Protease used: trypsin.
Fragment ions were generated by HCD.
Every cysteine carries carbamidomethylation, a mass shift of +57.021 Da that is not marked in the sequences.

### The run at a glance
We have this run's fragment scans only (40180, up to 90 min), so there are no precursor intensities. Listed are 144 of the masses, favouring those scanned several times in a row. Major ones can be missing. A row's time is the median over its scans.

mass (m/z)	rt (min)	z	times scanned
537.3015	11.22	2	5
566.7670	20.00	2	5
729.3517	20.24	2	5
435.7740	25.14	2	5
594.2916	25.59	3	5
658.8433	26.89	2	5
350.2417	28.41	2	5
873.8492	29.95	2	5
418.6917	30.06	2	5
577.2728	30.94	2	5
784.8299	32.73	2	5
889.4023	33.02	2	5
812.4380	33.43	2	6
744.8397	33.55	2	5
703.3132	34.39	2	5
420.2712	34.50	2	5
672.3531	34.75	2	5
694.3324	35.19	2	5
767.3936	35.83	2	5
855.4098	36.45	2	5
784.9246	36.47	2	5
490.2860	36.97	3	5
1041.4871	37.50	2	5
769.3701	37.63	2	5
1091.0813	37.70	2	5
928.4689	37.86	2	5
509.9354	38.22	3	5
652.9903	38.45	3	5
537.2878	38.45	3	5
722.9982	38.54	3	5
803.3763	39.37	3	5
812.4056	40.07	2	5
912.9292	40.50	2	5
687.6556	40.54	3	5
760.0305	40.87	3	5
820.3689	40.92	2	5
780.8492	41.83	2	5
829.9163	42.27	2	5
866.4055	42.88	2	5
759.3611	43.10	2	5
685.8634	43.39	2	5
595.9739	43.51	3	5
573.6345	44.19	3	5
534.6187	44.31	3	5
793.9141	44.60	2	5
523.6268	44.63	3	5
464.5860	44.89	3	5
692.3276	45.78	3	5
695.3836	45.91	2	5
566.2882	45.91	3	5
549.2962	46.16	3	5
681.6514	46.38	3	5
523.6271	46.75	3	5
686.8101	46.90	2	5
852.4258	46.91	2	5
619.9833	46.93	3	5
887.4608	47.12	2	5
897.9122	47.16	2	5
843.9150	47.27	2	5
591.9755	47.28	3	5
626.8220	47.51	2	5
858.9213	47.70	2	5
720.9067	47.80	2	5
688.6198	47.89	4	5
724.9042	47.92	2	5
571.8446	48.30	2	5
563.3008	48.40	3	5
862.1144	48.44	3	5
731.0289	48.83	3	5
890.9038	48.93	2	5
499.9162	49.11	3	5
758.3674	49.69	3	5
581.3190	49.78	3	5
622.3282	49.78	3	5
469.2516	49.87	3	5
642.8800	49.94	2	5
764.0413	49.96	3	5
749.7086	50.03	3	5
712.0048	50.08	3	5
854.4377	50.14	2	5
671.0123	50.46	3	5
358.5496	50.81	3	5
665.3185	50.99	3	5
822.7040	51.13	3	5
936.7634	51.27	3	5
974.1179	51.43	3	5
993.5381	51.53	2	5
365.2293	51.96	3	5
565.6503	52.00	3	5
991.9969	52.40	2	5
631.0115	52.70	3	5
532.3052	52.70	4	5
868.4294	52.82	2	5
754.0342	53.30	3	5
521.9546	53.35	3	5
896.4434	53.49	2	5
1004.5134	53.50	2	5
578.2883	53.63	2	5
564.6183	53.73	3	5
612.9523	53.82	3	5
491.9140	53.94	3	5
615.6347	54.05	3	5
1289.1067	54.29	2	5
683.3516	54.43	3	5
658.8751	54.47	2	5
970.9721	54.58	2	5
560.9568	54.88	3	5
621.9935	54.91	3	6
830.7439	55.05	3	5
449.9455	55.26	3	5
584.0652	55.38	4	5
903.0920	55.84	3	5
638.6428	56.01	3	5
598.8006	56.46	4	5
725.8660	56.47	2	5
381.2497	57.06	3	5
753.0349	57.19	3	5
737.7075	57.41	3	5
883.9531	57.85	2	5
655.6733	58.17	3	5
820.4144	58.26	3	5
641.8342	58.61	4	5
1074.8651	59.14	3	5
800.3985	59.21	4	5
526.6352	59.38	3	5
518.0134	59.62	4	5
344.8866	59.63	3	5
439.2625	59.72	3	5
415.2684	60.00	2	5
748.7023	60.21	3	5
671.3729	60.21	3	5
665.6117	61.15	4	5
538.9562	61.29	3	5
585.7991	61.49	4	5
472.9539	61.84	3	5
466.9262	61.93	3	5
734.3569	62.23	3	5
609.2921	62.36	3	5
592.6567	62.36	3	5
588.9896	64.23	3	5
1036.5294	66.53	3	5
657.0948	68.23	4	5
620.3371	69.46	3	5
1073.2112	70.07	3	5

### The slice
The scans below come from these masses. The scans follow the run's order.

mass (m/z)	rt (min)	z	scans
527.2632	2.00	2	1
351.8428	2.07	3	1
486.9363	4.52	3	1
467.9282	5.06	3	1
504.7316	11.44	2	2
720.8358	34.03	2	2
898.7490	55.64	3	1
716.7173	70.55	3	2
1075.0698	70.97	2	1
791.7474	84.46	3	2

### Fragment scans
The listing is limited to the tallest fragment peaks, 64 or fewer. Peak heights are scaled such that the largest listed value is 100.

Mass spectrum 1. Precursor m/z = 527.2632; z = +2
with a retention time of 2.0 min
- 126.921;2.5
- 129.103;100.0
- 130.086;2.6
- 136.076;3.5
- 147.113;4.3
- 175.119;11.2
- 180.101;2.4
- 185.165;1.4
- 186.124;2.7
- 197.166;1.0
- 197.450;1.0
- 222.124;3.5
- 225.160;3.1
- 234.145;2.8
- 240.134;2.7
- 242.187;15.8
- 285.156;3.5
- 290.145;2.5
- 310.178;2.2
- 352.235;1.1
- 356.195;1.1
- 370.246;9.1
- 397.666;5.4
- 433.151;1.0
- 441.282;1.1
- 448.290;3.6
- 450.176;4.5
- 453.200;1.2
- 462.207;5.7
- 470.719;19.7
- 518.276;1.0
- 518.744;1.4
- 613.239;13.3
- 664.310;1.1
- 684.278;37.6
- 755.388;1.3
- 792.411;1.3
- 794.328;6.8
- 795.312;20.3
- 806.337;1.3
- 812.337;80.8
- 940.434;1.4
Peaks accounted for: 175.119 y1 | 290.145 y2 | 450.176 y3 | 613.239 y4 | 684.278 y5 | 812.337 y6 | 940.434 y7 | 470.719 y7++ | 242.187 b2 | 370.246 b3 | 441.282 b4 | 433.151 y3-NH3 | 794.328 y6-H2O | 795.312 y6-NH3 | 397.666 y6-H2O++ | 462.207 y7-NH3++ | 225.160 b2-NH3 | 352.235 b3-H2O | 518.744 precursor-NH3++ | 136.076 imm(Y)
Top hit: LKQAYCDR - confident, 99%

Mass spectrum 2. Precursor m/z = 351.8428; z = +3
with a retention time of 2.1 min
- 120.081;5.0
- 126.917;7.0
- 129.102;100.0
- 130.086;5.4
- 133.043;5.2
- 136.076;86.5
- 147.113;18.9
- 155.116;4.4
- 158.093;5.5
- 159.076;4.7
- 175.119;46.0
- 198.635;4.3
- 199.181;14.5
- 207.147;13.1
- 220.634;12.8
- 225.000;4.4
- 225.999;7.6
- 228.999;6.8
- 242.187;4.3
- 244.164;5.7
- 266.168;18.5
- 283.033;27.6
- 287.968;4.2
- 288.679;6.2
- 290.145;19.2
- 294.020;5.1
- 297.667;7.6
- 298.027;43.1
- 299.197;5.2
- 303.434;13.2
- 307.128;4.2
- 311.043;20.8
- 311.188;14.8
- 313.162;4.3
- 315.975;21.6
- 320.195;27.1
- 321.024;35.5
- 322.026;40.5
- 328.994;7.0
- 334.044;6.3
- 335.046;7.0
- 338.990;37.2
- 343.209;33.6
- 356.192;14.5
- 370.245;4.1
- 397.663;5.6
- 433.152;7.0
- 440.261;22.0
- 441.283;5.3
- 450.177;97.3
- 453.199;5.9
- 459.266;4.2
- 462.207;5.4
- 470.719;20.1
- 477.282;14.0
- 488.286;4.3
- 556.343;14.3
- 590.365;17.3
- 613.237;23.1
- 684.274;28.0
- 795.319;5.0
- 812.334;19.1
Same neutral mass as scan 1, in a different charge state and at about the same time. The peaks in common include that scan's b4, y1, y2, y3, y4, y5, y6 and y7++.
Peaks accounted for: 175.119 y1 | 290.145 y2 | 450.177 y3 | 613.237 y4 | 307.128 y4++ | 684.274 y5 | 812.334 y6 | 470.719 y7++ | 242.187 b2 | 370.245 b3 | 441.283 b4 | 158.093 y1-NH3 | 433.152 y3-NH3 | 795.319 y6-NH3 | 397.663 y6-H2O++ | 462.207 y7-NH3++ | 133.043 imm(C(cam)) | 136.076 imm(Y)
Top hit: LKQAYCDR - confident, 99%

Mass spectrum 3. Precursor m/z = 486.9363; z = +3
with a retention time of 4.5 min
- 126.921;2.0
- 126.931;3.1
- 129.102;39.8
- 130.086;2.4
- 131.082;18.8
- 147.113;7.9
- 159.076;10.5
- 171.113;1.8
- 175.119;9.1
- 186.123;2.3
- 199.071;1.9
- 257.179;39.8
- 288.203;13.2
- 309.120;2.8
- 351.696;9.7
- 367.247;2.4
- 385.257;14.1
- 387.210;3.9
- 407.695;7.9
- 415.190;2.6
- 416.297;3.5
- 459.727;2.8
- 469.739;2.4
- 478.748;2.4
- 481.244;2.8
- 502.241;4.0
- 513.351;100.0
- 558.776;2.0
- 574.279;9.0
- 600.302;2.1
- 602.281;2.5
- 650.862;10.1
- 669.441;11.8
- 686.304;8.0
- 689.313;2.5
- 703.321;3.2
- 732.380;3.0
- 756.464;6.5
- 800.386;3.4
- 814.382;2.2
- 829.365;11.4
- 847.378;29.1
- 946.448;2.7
Peaks accounted for: 147.113 y1 | 416.297 y3 | 513.351 y4 | 257.179 y4++ | 669.441 y6 | 756.464 y7 | 650.862 y12++ | 159.076 b2 | 602.281 b6 | 703.321 b7 | 847.378 b9 | 946.448 b10 | 129.102 y1-H2O | 130.086 y1-NH3 | 686.304 b7-NH3 | 829.365 b9-H2O | 415.190 b9-H2O++ | 131.082 a2 | 574.279 a6 | 186.123 internal GK | 367.247 internal PLR
Top hit: SAGKEETSGVPLRK - confident, 99%

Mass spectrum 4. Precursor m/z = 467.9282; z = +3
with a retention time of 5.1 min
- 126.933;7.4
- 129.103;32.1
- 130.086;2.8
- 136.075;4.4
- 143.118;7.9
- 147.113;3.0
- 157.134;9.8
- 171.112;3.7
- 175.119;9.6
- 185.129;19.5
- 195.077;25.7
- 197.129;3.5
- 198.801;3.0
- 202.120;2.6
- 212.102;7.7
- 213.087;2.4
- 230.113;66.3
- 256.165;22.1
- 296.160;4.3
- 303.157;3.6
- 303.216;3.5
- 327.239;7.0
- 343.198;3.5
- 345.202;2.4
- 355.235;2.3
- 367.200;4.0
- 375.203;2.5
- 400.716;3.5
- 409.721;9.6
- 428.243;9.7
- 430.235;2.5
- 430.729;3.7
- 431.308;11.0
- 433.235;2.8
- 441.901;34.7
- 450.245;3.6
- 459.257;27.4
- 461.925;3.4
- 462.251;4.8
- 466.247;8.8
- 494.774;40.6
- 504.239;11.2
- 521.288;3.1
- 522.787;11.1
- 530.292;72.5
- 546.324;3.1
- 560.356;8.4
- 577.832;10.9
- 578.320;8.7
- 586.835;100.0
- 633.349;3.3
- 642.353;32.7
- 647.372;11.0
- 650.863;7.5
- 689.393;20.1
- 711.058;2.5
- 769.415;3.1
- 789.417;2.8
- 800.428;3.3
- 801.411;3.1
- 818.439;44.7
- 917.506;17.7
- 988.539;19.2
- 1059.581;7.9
Peaks accounted for: 147.113 y1 | 303.216 y2 | 431.308 y3 | 560.356 y4 | 689.393 y5 | 345.202 y5++ | 818.439 y6 | 409.721 y6++ | 917.506 y7 | 459.257 y7++ | 988.539 y8 | 494.774 y8++ | 1059.581 y9 | 530.292 y9++ | 586.835 y10++ | 650.863 y11++ | 230.113 b2 | 343.198 b3 | 129.103 y1-H2O | 130.086 y1-NH3 | 800.428 y6-H2O | 801.411 y6-NH3 | 400.716 y6-H2O++ | 450.245 y7-H2O++ | 521.288 y9-H2O++ | 577.832 y10-H2O++ | 578.320 y10-NH3++ | 642.353 y11-NH3++ | 212.102 b2-H2O | 213.087 b2-NH3 | 202.120 a2 | 461.925 precursor-H2O+++ | 462.251 precursor-NH3+++ | 143.118 internal AV-CO | 157.134 internal LA-CO | 171.112 internal AV | 185.129 internal LA | 256.165 internal LAA | 355.235 internal LAAV
Top hit: TQLAAVEEEKRK - confident, 99%

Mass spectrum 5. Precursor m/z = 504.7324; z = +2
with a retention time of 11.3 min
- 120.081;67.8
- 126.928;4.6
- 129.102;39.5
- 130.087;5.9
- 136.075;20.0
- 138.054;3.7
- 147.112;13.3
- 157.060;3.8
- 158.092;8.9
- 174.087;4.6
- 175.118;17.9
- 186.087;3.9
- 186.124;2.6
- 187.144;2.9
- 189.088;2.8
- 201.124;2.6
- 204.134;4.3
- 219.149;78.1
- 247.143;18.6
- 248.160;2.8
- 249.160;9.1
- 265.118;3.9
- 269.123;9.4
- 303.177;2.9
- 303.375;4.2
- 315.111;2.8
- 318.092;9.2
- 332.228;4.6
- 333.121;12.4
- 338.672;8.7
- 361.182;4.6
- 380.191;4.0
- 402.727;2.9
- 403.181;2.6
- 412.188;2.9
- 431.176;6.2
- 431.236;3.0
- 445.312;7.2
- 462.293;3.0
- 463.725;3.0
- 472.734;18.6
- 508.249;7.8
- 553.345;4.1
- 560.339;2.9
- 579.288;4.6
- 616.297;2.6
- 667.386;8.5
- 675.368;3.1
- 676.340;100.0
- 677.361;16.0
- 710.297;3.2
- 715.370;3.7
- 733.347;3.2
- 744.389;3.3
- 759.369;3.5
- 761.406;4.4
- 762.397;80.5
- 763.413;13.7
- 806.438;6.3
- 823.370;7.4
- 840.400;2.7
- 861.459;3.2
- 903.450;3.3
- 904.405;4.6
Peaks accounted for: 175.118 y1 | 361.182 y3 | 508.249 y4 | 579.288 y5 | 676.340 y6 | 338.672 y6++ | 823.370 y7 | 412.188 y7++ | 186.087 b2 | 333.121 b3 | 380.191 y7-CH4SO++ | 403.181 y7-H2O++ | 269.123 b3-CH4SO | 315.111 b3-H2O | 158.092 a2 | 472.734 precursor-CH4SO++ | 120.081 imm(F)
Top hit: NAM[Oxidation]PAFGER - confident, 99%
Further peaks fit a co-eluting peptide: FVSDDLKGK [z=2] - 147.112 y1 | 204.134 y2 | 247.143 b2 | 332.228 y3 | 445.312 y4 | 560.339 y5 | 675.368 y6 | 762.397 y7 | 861.459 y8

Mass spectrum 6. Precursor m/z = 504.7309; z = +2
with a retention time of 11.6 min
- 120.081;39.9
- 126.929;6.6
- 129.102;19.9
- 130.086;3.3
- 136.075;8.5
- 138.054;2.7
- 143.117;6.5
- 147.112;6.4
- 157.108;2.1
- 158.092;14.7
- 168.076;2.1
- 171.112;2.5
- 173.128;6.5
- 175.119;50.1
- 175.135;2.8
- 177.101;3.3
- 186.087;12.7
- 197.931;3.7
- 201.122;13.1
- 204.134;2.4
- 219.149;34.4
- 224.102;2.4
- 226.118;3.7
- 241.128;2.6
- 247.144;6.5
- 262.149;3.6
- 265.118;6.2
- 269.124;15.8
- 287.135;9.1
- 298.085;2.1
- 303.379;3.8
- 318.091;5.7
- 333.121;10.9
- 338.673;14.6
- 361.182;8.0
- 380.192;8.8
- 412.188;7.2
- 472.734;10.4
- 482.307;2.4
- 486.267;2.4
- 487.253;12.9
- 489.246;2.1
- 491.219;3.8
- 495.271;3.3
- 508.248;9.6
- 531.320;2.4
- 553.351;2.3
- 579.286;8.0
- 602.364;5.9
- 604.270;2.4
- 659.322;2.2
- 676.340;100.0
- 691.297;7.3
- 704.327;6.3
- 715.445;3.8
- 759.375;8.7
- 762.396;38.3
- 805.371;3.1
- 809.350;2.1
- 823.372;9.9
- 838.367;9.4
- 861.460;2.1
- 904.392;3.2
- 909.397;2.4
The same precursor as scan 5 and at about the same time. The peaks in common include that scan's y1, y3, y4, y5, y6, y6++, y7 and y7++.
Peaks accounted for: 175.119 y1 | 361.182 y3 | 508.248 y4 | 579.286 y5 | 676.340 y6 | 338.673 y6++ | 823.372 y7 | 412.188 y7++ | 186.087 b2 | 333.121 b3 | 157.108 y1-H2O | 287.135 y2-NH3 | 491.219 y4-NH3 | 759.375 y7-CH4SO | 805.371 y7-H2O | 380.192 y7-CH4SO++ | 168.076 b2-H2O | 269.124 b3-CH4SO | 158.092 a2 | 472.734 precursor-CH4SO++ | 120.081 imm(F)
Top hit: NAM[Oxidation]PAFGER - confident, 99%

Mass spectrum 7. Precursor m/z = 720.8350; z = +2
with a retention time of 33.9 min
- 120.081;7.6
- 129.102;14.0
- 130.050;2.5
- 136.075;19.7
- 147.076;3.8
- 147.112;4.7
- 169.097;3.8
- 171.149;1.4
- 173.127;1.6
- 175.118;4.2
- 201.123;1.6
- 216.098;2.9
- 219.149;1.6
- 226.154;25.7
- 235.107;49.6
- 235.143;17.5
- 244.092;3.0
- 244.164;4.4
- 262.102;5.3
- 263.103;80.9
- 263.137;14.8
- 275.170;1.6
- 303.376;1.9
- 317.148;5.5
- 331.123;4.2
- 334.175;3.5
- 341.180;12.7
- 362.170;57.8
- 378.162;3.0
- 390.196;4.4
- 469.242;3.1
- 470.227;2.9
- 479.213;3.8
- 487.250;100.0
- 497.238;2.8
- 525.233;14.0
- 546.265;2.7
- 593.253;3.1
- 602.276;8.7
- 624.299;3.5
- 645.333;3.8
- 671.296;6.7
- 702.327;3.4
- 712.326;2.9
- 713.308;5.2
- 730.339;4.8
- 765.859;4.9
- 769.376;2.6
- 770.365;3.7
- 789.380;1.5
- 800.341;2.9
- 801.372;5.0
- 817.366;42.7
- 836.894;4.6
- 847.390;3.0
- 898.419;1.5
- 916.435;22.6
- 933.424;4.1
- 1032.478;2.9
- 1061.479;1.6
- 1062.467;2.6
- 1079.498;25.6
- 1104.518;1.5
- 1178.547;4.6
Peaks accounted for: 147.076 y1 | 262.102 y2 | 390.196 y3 | 487.250 y4 | 602.276 y5 | 730.339 y6 | 817.366 y7 | 916.435 y8 | 1079.498 y9 | 263.103 b2 | 362.170 b3 | 525.233 b4 | 624.299 b5 | 130.050 y1-NH3 | 244.092 y2-H2O | 469.242 y4-H2O | 470.227 y4-NH3 | 713.308 y6-NH3 | 800.341 y7-NH3 | 898.419 y8-H2O | 1061.479 y9-H2O | 1062.467 y9-NH3 | 235.107 a2 | 334.175 a3 | 497.238 a4 | 712.326 precursor-NH3++ | 216.098 internal SQ | 226.154 internal PK | 235.143 internal VY-CO | 263.137 internal VY | 331.123 internal SQD | 341.180 internal DPK | 120.081 imm(F) | 136.075 imm(Y)
Top hit: DFVYVSQDPKDQ - confident, 99%

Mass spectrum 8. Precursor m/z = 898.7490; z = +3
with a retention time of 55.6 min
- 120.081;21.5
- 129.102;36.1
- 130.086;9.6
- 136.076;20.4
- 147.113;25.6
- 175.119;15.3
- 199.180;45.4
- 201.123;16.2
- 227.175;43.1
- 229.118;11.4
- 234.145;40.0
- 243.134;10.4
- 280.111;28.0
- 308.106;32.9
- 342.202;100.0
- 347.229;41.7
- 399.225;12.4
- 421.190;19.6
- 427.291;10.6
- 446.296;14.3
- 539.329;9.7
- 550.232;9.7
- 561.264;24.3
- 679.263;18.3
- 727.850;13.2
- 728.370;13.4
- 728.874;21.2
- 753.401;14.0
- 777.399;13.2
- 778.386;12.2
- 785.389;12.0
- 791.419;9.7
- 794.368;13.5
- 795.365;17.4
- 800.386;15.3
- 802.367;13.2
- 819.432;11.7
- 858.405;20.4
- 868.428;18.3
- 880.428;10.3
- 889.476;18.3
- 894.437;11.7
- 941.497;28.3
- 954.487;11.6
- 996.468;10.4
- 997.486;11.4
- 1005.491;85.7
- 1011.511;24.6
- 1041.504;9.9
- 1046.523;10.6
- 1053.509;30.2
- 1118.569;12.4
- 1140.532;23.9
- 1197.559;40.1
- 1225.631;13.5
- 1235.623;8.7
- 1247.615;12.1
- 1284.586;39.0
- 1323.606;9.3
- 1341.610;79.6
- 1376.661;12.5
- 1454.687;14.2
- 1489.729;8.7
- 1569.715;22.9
Peaks accounted for: none
Top hit: none found
Part of the spectrum fits: ILDLGSGSGQDCFVLSK [z=2] - 147.113 y1 | 227.175 b2 | 234.145 y2 | 342.202 b3 | 347.229 y3 | 446.296 y4 | 753.401 y6 | 868.428 y7 | 1053.509 y9 | 1140.532 y10 | 1197.559 y11 | 1284.586 y12 | 1341.610 y13 | 1454.687 y14 | 1569.715 y15

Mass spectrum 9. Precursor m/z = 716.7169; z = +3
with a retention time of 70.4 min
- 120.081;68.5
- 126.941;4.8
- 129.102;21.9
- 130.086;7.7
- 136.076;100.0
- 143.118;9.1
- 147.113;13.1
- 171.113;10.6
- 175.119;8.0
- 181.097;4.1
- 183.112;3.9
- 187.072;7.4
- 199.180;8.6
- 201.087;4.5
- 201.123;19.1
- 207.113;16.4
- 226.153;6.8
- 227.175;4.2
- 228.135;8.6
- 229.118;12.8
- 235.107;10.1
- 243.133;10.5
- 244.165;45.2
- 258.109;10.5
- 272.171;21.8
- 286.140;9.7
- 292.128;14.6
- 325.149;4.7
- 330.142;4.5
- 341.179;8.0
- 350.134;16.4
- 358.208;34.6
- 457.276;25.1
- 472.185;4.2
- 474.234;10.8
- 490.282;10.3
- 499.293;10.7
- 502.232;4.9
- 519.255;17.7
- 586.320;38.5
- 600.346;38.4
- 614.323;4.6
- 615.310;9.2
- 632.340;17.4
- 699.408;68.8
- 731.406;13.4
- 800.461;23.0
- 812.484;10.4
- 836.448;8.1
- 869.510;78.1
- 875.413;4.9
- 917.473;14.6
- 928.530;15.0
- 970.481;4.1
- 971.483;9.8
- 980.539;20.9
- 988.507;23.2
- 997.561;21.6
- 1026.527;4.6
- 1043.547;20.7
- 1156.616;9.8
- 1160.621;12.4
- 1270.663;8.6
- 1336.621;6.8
Peaks accounted for: 147.113 y1 | 244.165 y2 | 358.208 y3 | 457.276 y4 | 586.320 y5 | 699.408 y6 | 812.484 y7 | 869.510 y8 | 997.561 y9 | 499.293 y9++ | 1160.621 y10 | 292.128 b3 | 519.255 b5 | 632.340 b6 | 731.406 b7 | 917.473 b9 | 988.507 b10 | 129.102 y1-H2O | 130.086 y1-NH3 | 226.153 y2-H2O | 341.179 y3-NH3 | 980.539 y9-NH3 | 490.282 y9-H2O++ | 502.232 b5-NH3 | 614.323 b6-H2O | 615.310 b6-NH3 | 971.483 b10-NH3 | 143.118 internal VA-CO | 171.113 internal VA | 187.072 internal AD | 199.180 internal LI-CO | 201.123 internal EV-CO | 207.113 internal AY-CO | 227.175 internal LI | 228.135 internal NL | 229.118 internal EV | 235.107 internal AY | 243.133 internal LE | 258.109 internal ADA | 286.140 internal VAD | 350.134 internal DAY | 120.081 imm(F) | 136.076 imm(Y)
Top hit: FGSNLIVADAYQGLLEVNPK - confident, 99%

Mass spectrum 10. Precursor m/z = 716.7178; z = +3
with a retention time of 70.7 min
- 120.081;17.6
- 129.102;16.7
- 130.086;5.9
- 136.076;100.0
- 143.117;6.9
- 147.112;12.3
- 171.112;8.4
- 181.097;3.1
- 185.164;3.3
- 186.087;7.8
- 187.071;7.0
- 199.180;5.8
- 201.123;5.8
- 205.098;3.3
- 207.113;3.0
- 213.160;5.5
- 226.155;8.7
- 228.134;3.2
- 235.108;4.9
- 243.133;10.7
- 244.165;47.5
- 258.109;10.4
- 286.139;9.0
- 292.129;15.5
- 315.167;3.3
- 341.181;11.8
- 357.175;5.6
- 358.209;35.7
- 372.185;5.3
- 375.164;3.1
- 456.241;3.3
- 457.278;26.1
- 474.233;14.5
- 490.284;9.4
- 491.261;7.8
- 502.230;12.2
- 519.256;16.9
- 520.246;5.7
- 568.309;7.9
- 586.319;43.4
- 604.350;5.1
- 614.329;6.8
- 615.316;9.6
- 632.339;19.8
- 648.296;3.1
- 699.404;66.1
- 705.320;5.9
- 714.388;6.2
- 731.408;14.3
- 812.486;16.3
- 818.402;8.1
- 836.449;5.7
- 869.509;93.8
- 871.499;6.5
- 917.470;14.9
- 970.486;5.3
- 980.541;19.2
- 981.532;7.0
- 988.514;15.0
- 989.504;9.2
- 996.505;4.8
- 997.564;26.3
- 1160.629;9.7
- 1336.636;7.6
The same precursor as scan 9 and at about the same time. Shared peaks include that scan's y3, y4, y5, y6, y7, y8, y9 and y10.
Peaks accounted for: 147.112 y1 | 244.165 y2 | 358.209 y3 | 457.278 y4 | 586.319 y5 | 699.404 y6 | 812.486 y7 | 869.509 y8 | 997.564 y9 | 1160.629 y10 | 205.098 b2 | 292.129 b3 | 519.256 b5 | 632.339 b6 | 731.408 b7 | 917.470 b9 | 988.514 b10 | 129.102 y1-H2O | 130.086 y1-NH3 | 226.155 y2-H2O | 341.181 y3-NH3 | 568.309 y5-H2O | 980.541 y9-NH3 | 490.284 y9-H2O++ | 502.230 b5-NH3 | 614.329 b6-H2O | 615.316 b6-NH3 | 714.388 b7-NH3 | 491.261 a5 | 143.117 internal VA-CO | 171.112 internal VA | 185.164 internal IV-CO | 186.087 internal QG | 187.071 internal AD | 207.113 internal AY-CO | 213.160 internal IV | 228.134 internal NL | 235.108 internal AY | 243.133 internal LE | 258.109 internal ADA | 286.139 internal VAD | 315.167 internal SNL | 357.175 internal VADA | 372.185 internal GSNL | 120.081 imm(F) | 136.076 imm(Y)
Top hit: FGSNLIVADAYQGLLEVNPK - confident, 99%

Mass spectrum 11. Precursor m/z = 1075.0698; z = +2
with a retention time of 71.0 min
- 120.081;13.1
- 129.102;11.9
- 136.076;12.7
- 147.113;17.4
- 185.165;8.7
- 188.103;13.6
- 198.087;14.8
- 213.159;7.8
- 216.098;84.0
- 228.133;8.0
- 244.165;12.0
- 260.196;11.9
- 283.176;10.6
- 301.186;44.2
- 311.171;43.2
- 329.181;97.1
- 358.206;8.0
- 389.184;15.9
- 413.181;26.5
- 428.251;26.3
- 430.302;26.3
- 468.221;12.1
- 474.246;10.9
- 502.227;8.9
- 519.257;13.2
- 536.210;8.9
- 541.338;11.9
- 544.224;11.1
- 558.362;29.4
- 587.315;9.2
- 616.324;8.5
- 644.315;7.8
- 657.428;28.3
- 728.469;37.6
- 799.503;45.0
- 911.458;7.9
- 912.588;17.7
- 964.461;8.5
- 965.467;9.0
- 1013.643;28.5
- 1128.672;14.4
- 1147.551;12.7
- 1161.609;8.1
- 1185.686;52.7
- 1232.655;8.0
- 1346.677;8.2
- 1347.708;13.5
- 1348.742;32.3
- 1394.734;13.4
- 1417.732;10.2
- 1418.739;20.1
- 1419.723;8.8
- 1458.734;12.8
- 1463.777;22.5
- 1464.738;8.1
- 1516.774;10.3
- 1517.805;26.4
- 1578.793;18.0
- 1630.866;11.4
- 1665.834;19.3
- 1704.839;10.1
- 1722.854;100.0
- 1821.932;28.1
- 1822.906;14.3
Peaks accounted for: 147.113 y1 | 244.165 y2 | 358.206 y3 | 1161.609 y10 | 1232.655 y11 | 1418.739 y13 | 1517.805 y14 | 1630.866 y15 | 519.257 b5 | 129.102 y1-H2O | 502.227 b5-NH3 | 120.081 imm(F) | 136.076 imm(Y)
Top hit: FGSNLIVADAYQ[Deamidated]GLLEVNPK - tentative, 45%; else FGSNLIVADAYQGLLEVNPK picked at isotope +1 - doubtful, 20%
Deamidation and a 13C precursor both add about 1 Da.

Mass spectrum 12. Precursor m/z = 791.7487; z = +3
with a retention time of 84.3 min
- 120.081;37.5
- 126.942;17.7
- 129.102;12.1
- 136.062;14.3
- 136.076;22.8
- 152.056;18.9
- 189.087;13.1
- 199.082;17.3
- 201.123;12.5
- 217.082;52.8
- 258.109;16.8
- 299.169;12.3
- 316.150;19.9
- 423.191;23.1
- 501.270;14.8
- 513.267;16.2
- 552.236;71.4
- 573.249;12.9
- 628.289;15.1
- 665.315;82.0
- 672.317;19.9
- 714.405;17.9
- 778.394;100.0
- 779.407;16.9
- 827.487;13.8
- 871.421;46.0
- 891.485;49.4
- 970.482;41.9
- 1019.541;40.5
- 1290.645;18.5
Peaks accounted for: 423.191 y3 | 552.236 y4 | 665.315 y5 | 778.394 y6 | 891.485 y7 | 1019.541 y8 | 1290.645 y11 | 217.082 b2 | 316.150 b3 | 573.249 b5 | 672.317 b6 | 871.421 b8 | 970.482 b9 | 129.102 y1-H2O | 714.405 y6-CH4SO | 827.487 y7-CH4SO | 501.270 y8-H2O++ | 189.087 a2 | 258.109 internal EQ | 299.169 internal VQA
Top hit: SEVEQVQAVIDGVQLLIEM[Oxidation]EK - confident, 99%

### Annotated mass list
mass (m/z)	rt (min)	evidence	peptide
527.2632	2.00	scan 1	LKQAYCDR
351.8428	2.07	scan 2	LKQAYCDR
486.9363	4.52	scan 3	SAGKEETSGVPLRK
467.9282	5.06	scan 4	TQLAAVEEEKRK
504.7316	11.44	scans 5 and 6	NAM[Oxidation]PAFGER
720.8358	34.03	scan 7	DFVYVSQDPKDQ
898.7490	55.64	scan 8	no label
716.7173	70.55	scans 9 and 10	FGSNLIVADAYQGLLEVNPK
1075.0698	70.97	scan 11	FGSNLIVADAYQ[Deamidated]GLLEVNPK (only a guess)
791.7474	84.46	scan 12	SEVEQVQAVIDGVQLLIEM[Oxidation]EK